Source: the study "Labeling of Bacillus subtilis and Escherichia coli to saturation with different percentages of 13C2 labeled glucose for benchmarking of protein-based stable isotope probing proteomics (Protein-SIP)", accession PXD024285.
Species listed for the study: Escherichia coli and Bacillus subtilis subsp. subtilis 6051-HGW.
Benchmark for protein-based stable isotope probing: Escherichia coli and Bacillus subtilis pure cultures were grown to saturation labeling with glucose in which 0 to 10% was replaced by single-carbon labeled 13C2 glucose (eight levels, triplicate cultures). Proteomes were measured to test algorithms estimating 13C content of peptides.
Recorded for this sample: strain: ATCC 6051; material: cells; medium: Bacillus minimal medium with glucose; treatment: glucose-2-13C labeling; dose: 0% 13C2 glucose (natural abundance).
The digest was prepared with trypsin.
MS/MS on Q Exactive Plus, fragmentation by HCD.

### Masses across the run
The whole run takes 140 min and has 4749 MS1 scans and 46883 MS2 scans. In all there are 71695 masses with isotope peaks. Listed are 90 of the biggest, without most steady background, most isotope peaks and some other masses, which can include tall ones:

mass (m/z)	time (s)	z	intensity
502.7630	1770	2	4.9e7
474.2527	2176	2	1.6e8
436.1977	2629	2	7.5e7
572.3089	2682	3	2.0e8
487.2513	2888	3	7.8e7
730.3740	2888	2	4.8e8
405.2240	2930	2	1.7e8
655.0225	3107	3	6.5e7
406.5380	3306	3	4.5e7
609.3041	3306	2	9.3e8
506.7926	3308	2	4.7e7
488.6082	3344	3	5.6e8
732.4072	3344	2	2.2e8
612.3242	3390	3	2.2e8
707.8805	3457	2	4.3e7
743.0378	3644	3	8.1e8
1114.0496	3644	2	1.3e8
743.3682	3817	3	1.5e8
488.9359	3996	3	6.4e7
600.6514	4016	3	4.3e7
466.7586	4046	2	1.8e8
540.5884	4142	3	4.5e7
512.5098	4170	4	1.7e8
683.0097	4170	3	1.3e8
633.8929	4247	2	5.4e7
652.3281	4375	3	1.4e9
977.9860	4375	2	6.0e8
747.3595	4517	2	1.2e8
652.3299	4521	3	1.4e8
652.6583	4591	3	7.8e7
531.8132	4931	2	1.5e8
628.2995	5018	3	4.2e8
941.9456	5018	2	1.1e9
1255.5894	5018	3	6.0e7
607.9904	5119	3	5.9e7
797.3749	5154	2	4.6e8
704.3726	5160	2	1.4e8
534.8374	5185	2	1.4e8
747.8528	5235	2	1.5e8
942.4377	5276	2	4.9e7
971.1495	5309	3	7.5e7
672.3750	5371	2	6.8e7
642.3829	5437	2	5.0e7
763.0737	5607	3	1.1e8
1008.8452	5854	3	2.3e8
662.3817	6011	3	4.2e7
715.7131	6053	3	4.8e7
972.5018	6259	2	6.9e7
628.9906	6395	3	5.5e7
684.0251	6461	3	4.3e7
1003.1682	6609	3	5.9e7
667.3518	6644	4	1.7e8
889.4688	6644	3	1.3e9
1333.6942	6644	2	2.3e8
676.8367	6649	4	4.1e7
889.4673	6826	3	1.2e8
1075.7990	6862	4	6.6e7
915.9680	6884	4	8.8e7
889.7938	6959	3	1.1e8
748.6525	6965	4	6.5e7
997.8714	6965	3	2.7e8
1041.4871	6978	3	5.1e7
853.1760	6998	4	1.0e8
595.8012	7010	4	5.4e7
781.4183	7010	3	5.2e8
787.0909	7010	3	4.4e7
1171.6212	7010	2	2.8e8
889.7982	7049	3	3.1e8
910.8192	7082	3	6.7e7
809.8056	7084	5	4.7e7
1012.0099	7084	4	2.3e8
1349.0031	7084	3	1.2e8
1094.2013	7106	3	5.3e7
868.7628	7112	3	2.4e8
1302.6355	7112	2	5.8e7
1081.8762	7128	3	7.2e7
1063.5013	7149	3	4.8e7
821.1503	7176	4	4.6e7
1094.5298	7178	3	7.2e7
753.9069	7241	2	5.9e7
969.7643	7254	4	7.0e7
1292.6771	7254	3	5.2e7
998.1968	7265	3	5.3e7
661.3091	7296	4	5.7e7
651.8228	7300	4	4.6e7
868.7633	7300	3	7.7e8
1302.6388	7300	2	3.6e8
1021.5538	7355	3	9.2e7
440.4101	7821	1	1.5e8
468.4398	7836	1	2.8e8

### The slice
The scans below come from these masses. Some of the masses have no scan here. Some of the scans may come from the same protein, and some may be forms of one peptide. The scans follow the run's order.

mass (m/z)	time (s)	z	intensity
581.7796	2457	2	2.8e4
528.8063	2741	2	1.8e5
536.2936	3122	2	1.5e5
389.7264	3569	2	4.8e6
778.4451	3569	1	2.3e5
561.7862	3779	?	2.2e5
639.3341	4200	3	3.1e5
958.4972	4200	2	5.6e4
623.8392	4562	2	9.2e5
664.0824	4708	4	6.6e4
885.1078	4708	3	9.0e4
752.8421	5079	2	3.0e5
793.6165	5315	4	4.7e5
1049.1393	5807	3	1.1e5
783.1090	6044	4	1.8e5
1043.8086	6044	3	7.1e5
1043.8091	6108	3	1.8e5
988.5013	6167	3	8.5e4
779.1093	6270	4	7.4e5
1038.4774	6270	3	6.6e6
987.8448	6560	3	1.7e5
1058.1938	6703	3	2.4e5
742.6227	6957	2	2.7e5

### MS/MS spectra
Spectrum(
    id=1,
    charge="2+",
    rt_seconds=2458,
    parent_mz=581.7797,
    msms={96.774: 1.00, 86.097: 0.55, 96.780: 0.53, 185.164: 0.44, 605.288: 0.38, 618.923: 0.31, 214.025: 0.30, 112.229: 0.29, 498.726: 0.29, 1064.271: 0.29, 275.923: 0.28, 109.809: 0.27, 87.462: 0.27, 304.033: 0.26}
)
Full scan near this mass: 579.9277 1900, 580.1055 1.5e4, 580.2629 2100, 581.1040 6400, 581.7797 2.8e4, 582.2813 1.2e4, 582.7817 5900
Ion assignments:
ion	m/z
y5	605.288
a2	185.164
imm(L/I)	86.097
Interpretation: VIC[+57.0215]NASVEDR (60%) / anything else (40%)

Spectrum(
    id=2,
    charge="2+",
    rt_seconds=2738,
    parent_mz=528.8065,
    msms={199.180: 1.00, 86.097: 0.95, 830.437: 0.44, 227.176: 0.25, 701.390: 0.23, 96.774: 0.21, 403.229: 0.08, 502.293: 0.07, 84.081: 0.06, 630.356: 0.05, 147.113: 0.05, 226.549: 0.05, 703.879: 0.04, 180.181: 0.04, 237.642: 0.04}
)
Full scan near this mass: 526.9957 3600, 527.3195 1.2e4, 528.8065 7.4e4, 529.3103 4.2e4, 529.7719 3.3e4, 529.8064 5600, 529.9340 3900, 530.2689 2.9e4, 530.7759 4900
Ion assignments:
ion	m/z
y1	147.113
y4	403.229
y5	502.293
y6	630.356
y7	701.390
y8	830.437
b2	227.176
a2	199.180
imm(K-17)	84.081
imm(L/I)	86.097
Interpretation: LIEAQVQGAK (99%)

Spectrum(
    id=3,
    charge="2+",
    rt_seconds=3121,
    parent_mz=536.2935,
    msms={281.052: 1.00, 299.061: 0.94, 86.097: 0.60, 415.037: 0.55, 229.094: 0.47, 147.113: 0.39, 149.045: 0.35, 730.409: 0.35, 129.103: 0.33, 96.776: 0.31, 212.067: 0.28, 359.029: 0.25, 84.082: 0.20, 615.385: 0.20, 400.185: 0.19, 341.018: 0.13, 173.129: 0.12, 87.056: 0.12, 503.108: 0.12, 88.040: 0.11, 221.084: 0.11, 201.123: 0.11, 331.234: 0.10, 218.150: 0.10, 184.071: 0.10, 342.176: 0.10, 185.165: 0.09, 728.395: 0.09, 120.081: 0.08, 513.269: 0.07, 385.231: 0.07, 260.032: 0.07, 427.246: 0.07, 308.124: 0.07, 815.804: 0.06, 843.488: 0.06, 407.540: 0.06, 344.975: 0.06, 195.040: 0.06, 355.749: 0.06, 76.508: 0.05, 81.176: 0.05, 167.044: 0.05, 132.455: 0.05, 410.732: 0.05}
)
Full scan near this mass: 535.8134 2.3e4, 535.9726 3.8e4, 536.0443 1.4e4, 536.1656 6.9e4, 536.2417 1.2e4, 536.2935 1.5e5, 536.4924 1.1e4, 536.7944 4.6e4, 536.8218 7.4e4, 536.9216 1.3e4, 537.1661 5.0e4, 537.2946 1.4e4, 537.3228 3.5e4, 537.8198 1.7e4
Ion assignments:
ion	m/z
y1	147.113
y2	218.150
y3	331.234
y6	615.385
y7	730.409
y8	843.488
b2	229.094
b3	342.176
y1-18	129.103
y2-17	201.123
b2-17	212.067
a1	87.056
int(DANV)	400.185
imm(K-17)	84.082
imm(L/I)	86.097
imm(D)	88.040
Interpretation: NNLDANVIAK (99%)

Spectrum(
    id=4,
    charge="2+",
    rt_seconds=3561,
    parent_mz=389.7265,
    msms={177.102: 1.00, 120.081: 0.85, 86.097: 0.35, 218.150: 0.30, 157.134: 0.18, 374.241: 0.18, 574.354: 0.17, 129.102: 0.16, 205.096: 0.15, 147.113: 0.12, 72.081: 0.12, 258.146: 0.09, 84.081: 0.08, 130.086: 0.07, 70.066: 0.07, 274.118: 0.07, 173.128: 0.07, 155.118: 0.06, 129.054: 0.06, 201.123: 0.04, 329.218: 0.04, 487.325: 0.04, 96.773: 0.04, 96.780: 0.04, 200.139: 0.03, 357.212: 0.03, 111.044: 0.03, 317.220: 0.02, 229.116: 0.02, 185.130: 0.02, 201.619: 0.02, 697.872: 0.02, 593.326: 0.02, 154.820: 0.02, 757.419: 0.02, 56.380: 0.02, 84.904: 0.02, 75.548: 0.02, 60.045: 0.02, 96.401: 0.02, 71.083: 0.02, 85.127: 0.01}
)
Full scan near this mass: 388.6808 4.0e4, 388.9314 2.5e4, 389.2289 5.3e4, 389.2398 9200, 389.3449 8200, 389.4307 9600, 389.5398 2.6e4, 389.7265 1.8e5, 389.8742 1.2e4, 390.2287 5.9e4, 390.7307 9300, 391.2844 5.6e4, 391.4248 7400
Ion assignments:
ion	m/z
y1	147.113
y2	218.150
y3	317.220
y4	374.241
y5	487.325
y6	574.354
b2	205.096
y1-18	129.102
y1-17	130.086
y2-18	200.139
y2-17	201.123
y4-17	357.212
b3-18	274.118
a2	177.102
int(SLG)	258.146
imm(S)	60.045
imm(V)	72.081
imm(K-17)	84.081
imm(L/I)	86.097
imm(F)	120.081
Interpretation: GFSLGVAK (99%)

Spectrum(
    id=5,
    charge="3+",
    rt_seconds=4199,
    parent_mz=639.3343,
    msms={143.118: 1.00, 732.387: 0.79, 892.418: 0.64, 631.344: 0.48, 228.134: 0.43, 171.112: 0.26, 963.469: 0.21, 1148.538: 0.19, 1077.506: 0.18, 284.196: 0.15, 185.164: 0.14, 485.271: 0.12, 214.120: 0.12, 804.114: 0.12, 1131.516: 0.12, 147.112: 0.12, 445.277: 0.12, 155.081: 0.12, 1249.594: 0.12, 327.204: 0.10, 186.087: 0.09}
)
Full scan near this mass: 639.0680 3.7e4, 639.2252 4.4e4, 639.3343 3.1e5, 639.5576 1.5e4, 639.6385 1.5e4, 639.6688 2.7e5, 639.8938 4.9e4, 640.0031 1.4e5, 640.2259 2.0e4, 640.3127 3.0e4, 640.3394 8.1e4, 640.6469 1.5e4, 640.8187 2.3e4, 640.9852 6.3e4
Ion assignments:
ion	m/z
y1	147.112
y4	445.277
y6	631.344
y7	732.387
y8	892.418
y9	963.469
y10	1077.506
y11	1148.538
b2	171.112
b3	284.196
y11-17	1131.516
a2	143.118
int(AN)	186.087
int(VN)	214.120
int(IVN)	327.204
Interpretation: AVIVNSAIANAC[+57.0215]TGEQGLK (99%)

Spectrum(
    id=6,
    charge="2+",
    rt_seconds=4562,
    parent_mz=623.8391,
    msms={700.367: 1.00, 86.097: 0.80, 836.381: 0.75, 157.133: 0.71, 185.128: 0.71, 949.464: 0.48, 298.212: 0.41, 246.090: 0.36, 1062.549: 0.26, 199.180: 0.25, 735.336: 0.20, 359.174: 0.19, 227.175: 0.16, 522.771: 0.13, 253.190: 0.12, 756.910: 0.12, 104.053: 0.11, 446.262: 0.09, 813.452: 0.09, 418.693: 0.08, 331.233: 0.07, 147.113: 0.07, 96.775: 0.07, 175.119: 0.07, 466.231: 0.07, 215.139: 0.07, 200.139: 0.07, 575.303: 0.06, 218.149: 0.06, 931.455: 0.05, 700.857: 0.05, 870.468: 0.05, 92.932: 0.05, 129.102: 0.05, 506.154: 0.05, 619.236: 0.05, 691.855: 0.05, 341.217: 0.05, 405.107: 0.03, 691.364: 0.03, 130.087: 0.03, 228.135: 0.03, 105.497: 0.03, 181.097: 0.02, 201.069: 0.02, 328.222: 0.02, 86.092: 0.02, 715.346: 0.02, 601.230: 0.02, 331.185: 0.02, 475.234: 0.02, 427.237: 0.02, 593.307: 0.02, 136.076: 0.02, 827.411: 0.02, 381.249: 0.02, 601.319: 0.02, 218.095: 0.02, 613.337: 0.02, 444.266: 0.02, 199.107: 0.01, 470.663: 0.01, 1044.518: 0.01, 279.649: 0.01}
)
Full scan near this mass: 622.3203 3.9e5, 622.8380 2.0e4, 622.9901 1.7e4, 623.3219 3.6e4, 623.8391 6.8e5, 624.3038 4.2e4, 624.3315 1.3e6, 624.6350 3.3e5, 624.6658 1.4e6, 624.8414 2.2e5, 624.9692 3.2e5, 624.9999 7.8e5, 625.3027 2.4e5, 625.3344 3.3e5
Ion assignments:
ion	m/z
y1	147.113
y2	218.149
y3	331.233
y4	446.262
y5	575.303
y6	735.336
y7	836.381
y7^2	418.693
y8	949.464
y8^2	475.234
y9	1062.549
b2	185.128
b3	298.212
y1-18	129.102
y1-17	130.087
y2-18	200.139
y8-18	931.455
y8-18^2	466.231
y9-18^2	522.771
a2	157.133
int(LL-28)	199.180
int(LT)	215.139
int(LL)	227.175
int(LLT)	328.222
int(C[+57.0215]ED)	405.107
int(TC[+57.0215]ED)	506.154
imm(L/I)	86.097
Interpretation: ALLLTC[+57.0215]EDLAK (99%)

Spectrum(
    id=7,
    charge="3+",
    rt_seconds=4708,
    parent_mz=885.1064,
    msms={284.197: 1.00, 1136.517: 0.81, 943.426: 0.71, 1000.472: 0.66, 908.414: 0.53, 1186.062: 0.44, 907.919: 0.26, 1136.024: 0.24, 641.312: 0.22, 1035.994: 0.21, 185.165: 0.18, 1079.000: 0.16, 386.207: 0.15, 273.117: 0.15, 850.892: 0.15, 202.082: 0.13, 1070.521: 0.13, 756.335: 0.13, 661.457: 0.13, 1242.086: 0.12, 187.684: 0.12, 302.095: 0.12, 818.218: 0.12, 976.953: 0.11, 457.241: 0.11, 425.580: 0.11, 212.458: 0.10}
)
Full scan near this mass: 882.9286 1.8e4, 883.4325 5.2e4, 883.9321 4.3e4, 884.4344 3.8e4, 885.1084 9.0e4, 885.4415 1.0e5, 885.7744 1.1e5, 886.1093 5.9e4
Ion assignments:
ion	m/z
y5	641.312
y6	756.335
y15^2	850.892
y16^2	907.919
y17^2	943.426
y20^2	1079.000
y21^2	1136.024
y23^2	1242.086
b3	284.197
int(NS)	202.082
int(NSA)	273.117
int(NSAI)	386.207
y16^2 M+1	908.414
Interpretation: AVIVNSAIANAC[+57.0215]TGEQGLKDAYTMR (90%)

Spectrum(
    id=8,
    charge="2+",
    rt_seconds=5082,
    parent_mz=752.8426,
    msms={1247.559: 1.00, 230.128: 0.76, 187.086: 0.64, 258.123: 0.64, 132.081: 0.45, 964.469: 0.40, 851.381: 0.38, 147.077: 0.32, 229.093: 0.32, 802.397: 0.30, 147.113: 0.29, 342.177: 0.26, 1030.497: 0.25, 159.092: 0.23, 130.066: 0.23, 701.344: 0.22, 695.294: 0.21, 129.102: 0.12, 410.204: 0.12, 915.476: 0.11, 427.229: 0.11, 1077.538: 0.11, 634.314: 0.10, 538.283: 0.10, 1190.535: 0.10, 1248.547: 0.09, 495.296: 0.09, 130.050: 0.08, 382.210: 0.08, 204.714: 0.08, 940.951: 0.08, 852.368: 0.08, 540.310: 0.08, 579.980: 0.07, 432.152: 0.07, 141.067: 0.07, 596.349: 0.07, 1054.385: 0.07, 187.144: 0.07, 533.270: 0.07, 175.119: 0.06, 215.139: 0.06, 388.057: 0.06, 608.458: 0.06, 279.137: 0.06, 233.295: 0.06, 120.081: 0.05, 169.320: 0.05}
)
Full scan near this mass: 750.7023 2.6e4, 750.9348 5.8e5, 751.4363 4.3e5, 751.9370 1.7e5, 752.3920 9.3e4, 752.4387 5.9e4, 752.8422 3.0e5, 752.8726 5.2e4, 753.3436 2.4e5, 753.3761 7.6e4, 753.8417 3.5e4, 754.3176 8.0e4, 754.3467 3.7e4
Ion assignments:
ion	m/z
y1	147.113
y4	538.283
y5	701.344
y6	802.397
y7	915.476
y8	1030.497
y9	1190.535
y10	1247.559
b2	258.123
y1-18	129.102
a2	230.128
int(LT-28)	187.144
int(LT)	215.139
imm(W)	159.092
Interpretation: AWGC[+57.0215]DLTYDYIK (99%)

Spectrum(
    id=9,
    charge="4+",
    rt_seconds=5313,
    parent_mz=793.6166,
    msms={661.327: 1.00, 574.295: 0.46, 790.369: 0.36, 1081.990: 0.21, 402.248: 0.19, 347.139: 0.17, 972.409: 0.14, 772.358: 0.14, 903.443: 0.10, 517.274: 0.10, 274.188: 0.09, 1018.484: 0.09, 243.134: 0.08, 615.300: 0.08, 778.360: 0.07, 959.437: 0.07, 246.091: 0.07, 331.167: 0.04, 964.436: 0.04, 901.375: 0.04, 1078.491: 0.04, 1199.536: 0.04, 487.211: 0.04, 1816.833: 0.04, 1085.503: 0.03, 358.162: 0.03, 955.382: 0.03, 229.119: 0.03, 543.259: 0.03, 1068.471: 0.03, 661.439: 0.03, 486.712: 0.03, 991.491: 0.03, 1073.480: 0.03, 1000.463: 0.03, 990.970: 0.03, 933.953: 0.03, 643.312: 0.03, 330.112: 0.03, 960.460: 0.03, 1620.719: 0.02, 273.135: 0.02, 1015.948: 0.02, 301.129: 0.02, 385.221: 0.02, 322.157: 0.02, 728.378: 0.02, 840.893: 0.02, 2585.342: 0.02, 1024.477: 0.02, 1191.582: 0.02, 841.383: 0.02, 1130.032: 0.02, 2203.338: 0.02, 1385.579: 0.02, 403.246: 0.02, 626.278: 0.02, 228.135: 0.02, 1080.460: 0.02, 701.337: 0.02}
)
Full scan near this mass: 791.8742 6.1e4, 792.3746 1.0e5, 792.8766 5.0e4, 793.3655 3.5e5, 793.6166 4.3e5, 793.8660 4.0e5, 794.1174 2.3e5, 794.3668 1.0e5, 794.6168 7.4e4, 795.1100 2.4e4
Ion assignments:
ion	m/z
y2	274.188
y3	402.248
y4	517.274
y5	574.295
y6	661.327
y6^2	331.167
y7	790.369
y9	1018.484
y15^2	933.953
y16^2	990.970
y3-17	385.221
y6-18	643.312
y7-18	772.358
y9-18	1000.463
b17-18^2	1068.471
int(IN)	228.135
int(LD)	229.119
int(EL)	243.134
int(NW-28)	273.135
int(NW)	301.129
int(ELD)	358.162
Interpretation: [+42.0106]-MNM[+15.9949]TINEDALNWYKEELDLESGDQVR (70%) / [+42.0106]-M[+15.9949]NMTINEDALNWYKEELDLESGDQVR (20%)
The peaks do not settle the modification site.

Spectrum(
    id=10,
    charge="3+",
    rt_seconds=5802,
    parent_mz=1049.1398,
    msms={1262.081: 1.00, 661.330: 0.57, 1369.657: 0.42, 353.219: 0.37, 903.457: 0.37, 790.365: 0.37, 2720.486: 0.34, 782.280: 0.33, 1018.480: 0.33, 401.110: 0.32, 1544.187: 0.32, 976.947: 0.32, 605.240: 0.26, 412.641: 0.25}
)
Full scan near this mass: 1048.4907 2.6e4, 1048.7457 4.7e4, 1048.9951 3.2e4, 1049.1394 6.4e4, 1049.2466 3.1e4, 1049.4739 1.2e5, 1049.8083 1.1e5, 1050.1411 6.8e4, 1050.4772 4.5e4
Ion assignments:
ion	m/z
y6	661.330
y7	790.365
y8	903.457
y9	1018.480
y21^2	1262.081
b5-18	605.240
Interpretation: M[+15.9949]NM[+15.9949]TINEDALNWYKEELDLESGDQVR (60%) / anything else (40%)

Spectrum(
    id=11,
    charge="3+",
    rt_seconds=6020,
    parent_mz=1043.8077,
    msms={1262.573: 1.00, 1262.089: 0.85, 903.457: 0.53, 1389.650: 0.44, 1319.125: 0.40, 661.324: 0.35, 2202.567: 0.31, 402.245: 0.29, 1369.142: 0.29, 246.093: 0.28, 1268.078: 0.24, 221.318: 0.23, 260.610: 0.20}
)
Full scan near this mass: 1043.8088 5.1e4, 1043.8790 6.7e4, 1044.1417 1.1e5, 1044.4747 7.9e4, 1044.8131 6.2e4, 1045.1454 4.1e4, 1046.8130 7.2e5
Ion assignments:
ion	m/z
y3	402.245
y6	661.324
y8	903.457
y12	1389.650
y21^2	1262.089
y23^2	1369.142
b2	246.093
Interpretation: MNM[+15.9949]TINEDALNWYKEELDLESGDQVR (85%) / M[+15.9949]NMTINEDALNWYKEELDLESGDQVR (5%)
The peaks do not settle the modification site.

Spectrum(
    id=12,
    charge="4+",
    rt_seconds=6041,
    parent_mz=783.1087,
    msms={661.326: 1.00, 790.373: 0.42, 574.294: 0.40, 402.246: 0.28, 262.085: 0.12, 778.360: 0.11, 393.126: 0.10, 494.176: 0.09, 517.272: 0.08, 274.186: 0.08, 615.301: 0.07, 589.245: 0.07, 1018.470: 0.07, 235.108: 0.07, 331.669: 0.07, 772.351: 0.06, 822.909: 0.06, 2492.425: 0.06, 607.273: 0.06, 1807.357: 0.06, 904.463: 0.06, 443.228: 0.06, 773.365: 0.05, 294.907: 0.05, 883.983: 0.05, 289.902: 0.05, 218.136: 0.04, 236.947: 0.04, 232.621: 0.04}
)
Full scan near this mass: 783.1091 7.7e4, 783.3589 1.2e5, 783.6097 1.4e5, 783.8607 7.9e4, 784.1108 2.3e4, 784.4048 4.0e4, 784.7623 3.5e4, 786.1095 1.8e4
Ion assignments:
ion	m/z
y2	274.186
y3	402.246
y4	517.272
y5	574.294
y6	661.326
y7	790.373
y9	1018.470
b2	262.085
b3	393.126
b4	494.176
y7-18	772.351
y8-18^2	443.228
b5-18	589.245
Interpretation: M[+15.9949]NMTINEDALNWYKEELDLESGDQVR (75%) / MNM[+15.9949]TINEDALNWYKEELDLESGDQVR (15%)
The peaks do not settle the modification site.

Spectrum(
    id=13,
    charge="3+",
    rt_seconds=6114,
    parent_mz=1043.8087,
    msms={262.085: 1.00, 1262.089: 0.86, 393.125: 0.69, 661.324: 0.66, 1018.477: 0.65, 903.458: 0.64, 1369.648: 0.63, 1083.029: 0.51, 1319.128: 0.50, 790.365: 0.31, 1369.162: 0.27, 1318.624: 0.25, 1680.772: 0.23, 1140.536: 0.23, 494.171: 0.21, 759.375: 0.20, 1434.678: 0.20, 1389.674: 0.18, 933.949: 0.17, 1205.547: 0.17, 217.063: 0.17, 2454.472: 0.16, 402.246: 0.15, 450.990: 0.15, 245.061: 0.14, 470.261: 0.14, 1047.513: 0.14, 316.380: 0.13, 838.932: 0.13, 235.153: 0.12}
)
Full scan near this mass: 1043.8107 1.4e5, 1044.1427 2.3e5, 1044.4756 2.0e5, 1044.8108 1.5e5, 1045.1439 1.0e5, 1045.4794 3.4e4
The same precursor as scan 11, but 2 min later. A modification may sit on another residue here, which would move the fragments between the two sites. Shared peaks include that scan's y3, y6, y8, y12, y21^2 and y23^2.
Ion assignments:
ion	m/z
y3	402.246
y6	661.324
y7	790.365
y8	903.458
y9	1018.477
y12	1389.674
y13^2	759.375
y15^2	933.949
y17^2	1047.513
y18^2	1083.029
y19^2	1140.536
y21^2	1262.089
y22^2	1318.624
y23^2	1369.162
y24^2	1434.678
b2	262.085
b3	393.125
b4	494.171
b2-17	245.061
y22^2 M+1	1319.128
Interpretation: M[+15.9949]NMTINEDALNWYKEELDLESGDQVR (99%)

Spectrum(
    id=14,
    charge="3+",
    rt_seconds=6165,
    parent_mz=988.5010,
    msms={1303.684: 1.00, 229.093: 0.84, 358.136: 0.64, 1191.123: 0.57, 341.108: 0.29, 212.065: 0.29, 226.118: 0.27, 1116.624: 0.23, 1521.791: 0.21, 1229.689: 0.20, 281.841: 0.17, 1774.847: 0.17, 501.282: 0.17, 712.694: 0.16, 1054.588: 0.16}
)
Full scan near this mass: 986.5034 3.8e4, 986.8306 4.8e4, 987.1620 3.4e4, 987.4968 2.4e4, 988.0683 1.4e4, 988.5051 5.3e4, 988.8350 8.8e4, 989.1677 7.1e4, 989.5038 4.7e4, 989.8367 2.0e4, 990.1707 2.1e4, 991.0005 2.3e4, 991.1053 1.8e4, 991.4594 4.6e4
Ion assignments:
ion	m/z
y10	1116.624
y11	1229.689
y13	1521.791
y21^2	1191.123
y23^2	1303.684
b2	229.093
b3	358.136
b2-17	212.065
b3-17	341.108
int(PQ)	226.118
Interpretation: NNEPQPFSESIAKEYLEGDEITIVIK (30%) / NNEPQPFSESLAKEYLEGDEITIVIK (30%) / anything else (40%)
The sequence fits with Ile and with Leu.

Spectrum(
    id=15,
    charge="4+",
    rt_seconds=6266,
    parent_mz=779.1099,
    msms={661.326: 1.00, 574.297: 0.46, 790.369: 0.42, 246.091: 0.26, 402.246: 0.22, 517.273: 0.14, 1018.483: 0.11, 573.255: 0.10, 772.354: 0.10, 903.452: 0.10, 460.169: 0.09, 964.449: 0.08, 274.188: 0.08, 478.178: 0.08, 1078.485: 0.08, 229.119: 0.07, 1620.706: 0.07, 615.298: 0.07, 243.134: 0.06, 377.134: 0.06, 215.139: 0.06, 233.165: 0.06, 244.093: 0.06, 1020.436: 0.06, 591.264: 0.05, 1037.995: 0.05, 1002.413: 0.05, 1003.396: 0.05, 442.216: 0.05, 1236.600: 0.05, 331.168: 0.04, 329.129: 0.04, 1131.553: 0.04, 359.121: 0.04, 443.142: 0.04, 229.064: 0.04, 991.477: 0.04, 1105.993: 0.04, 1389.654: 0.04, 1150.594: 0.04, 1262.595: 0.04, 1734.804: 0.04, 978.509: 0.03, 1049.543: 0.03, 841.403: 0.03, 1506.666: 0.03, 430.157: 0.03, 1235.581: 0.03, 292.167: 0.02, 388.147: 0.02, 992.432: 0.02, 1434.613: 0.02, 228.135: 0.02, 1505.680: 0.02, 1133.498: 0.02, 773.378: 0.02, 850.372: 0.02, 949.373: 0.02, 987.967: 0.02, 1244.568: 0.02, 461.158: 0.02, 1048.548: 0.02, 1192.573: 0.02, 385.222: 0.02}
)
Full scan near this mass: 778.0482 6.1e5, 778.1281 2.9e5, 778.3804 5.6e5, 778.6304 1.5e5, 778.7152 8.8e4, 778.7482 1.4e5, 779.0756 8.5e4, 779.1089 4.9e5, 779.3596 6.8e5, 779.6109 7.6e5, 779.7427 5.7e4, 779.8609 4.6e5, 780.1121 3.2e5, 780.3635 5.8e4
Against scan 11, the neutral mass is about 15.99 Da lighter. Shared peaks include that scan's b2, y3, y6, y8 and y12.
Ion assignments:
ion	m/z
y2	274.188
y3	402.246
y4	517.273
y5	574.297
y6	661.326
y6^2	331.168
y7	790.369
y8	903.452
y9	1018.483
y10	1131.553
y12	1389.654
b2	246.091
b3	377.134
b4	478.178
b5	591.264
b8	949.373
b10	1133.498
b18^2	1105.993
y3-17	385.222
y7-18	772.354
b2-17	229.064
b3-18	359.121
b4-18	460.169
b4-17	461.158
b5-18	573.255
b9-18	1002.413
b9-17	1003.396
int(TI)	215.139
int(IN)	228.135
int(LD)	229.119
int(EL)	243.134
int(NE)	244.093
int(YK)	292.167
int(SGDQ)	388.147
int(NEDA)	430.157
Interpretation: MNMTINEDALNWYKEELDLESGDQVR (99%)

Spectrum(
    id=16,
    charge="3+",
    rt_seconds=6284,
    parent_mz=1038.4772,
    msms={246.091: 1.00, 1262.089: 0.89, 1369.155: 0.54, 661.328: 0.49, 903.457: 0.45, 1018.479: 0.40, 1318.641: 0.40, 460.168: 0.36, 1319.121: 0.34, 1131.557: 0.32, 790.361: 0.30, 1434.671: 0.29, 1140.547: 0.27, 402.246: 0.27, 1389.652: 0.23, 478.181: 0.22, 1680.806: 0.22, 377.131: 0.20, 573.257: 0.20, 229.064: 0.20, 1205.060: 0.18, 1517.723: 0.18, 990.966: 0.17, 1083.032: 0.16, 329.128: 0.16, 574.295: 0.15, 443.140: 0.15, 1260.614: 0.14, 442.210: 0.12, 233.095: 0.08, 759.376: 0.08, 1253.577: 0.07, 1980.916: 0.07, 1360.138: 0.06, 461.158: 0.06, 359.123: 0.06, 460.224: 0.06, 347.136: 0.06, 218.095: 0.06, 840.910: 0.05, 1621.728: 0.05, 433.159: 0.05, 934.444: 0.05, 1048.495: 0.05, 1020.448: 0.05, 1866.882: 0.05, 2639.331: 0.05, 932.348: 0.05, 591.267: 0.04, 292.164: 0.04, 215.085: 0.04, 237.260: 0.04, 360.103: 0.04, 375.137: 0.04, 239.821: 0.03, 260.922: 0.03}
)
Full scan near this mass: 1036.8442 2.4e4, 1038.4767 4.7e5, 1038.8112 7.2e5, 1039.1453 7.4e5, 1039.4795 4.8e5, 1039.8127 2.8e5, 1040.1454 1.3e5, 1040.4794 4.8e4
Same neutral mass as scan 15, in a different charge state and at about the same time. Shared peaks include that scan's y3, y5, y6, y7, y8, y9, y10 and y12.
Ion assignments:
ion	m/z
y3	402.246
y5	574.295
y6	661.328
y7	790.361
y8	903.457
y9	1018.479
y10	1131.557
y11	1260.614
y12	1389.652
y13	1517.723
y13^2	759.376
y14	1680.806
y14^2	840.910
y15	1866.882
y16	1980.916
y16^2	990.966
y18^2	1083.032
y19^2	1140.547
y20^2	1205.060
y21^2	1262.089
y22^2	1318.641
y23^2	1369.155
y24^2	1434.671
b2	246.091
b3	377.131
b4	478.181
b5	591.267
y21-17^2	1253.577
y23-18^2	1360.138
b2-17	229.064
b3-18	359.123
b3-17	360.103
b4-18	460.168
b4-17	461.158
b5-18	573.257
b8-17	932.348
a2	218.095
int(MT-18)	215.085
int(MT)	233.095
int(YK)	292.164
int(NMT-18)	329.128
int(NMT)	347.136
int(NMTI)	460.224
Interpretation: MNMTINEDALNWYKEELDLESGDQVR (99%)

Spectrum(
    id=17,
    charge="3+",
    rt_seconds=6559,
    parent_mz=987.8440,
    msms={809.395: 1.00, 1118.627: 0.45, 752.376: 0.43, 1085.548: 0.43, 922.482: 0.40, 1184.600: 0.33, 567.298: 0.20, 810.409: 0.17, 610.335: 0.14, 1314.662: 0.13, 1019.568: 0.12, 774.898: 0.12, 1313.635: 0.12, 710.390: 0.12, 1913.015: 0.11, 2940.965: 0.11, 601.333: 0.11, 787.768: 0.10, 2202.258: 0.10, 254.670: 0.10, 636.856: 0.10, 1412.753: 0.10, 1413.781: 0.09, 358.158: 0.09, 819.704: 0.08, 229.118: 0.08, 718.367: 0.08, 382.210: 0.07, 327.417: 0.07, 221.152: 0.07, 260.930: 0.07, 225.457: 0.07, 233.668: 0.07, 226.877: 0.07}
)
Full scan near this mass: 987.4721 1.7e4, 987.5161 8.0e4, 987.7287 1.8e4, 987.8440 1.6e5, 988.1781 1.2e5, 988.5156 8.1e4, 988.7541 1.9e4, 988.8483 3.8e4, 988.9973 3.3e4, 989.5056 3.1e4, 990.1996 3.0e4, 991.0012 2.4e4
Ion assignments:
ion	m/z
y4	567.298
y6	752.376
y7	809.395
y8	922.482
y9	1085.548
y10	1184.600
y11	1313.635
b11	1019.568
b12	1118.627
b13^2	610.335
b15^2	710.390
b16^2	774.898
b13-18^2	601.333
b14-18^2	636.856
int(EV)	229.118
int(EEV)	358.158
Interpretation: IIGAIGHSAAQVTAEEVEVYLGGQC[+57.0215]LFK via the M+1 peak (90%)

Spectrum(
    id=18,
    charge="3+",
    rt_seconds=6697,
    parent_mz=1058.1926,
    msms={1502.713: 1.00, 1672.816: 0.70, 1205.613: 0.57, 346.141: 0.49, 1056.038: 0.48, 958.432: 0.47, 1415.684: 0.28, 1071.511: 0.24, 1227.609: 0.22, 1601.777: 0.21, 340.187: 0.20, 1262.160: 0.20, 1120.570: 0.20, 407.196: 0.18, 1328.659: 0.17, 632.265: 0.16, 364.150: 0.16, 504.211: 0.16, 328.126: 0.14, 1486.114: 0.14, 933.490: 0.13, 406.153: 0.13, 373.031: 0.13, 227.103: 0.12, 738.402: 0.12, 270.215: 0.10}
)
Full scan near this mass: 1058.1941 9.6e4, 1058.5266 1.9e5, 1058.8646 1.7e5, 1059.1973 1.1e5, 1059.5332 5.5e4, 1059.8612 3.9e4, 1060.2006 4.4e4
Ion assignments:
ion	m/z
y3	407.196
y8	958.432
y9	1071.511
y11	1227.609
y12	1328.659
y13	1415.684
y14	1502.713
y15	1601.777
y16	1672.816
y20^2	1056.038
y21^2	1120.570
y23^2	1205.613
y24^2	1262.160
b3	364.150
b3-18	346.141
b5-18	504.211
b6-18	632.265
int(EP)	227.103
int(IEP)	340.187
Interpretation: ESFASQLGIEPELVAVSSTGVIGEHLDMEK (90%)

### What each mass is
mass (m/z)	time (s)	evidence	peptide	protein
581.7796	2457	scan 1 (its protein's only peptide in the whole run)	VIC[+57.0215]NASVEDR (uncertain)	rph, if the peptide is right (rests on one peptide)
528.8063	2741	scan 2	LIEAQVQGAK	argJ
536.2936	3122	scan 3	NNLDANVIAK	argJ
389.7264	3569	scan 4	GFSLGVAK	pdhI
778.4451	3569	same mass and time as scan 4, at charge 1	GFSLGVAK	pdhI
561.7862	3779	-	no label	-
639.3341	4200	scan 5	AVIVNSAIANAC[+57.0215]TGEQGLK	argJ
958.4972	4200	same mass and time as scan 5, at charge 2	AVIVNSAIANAC[+57.0215]TGEQGLK	argJ
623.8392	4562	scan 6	ALLLTC[+57.0215]EDLAK	argJ
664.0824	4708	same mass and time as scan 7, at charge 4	AVIVNSAIANAC[+57.0215]TGEQGLKDAYTMR	argJ
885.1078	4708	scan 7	AVIVNSAIANAC[+57.0215]TGEQGLKDAYTMR	argJ
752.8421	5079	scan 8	AWGC[+57.0215]DLTYDYIK	argJ
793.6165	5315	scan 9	[+42.0106]-MNM[+15.9949]TINEDALNWYKEELDLESGDQVR (site uncertain)	pdhI
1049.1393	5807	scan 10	M[+15.9949]NM[+15.9949]TINEDALNWYKEELDLESGDQVR (uncertain)	pdhI, if the peptide is right
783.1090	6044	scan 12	M[+15.9949]NMTINEDALNWYKEELDLESGDQVR (site uncertain)	pdhI
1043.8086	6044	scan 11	MNM[+15.9949]TINEDALNWYKEELDLESGDQVR (site uncertain)	pdhI
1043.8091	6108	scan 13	M[+15.9949]NMTINEDALNWYKEELDLESGDQVR	pdhI
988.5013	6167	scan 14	NNEPQPFSESIAKEYLEGDEITIVIK (only a guess)	argJ, if the peptide is right
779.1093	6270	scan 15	MNMTINEDALNWYKEELDLESGDQVR	pdhI
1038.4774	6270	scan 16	MNMTINEDALNWYKEELDLESGDQVR	pdhI
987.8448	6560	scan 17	IIGAIGHSAAQVTAEEVEVYLGGQC[+57.0215]LFK via the M+1 peak	argJ
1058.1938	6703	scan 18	ESFASQLGIEPELVAVSSTGVIGEHLDMEK	argJ
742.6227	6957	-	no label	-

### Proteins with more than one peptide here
- Scans 2, 3, 5, 6, 7, 8, 17 and 18: 8 peptides of Arginine biosynthesis bifunctional protein ArgJ (argJ, P36843). These scans cover residues 78-132, 262-272, 284-303, 325-352 and 388-399 of its 406 residues. Scan 14 may belong here too.
- Scans 4, 9, 11, 12, 13, 15 and 16: 2 peptides of Pyruvate dehydrogenase inhibitor (pdhI, Q45063). These scans cover residues 1-26 and 40-47 of its 95 residues. Scan 10 may belong here too.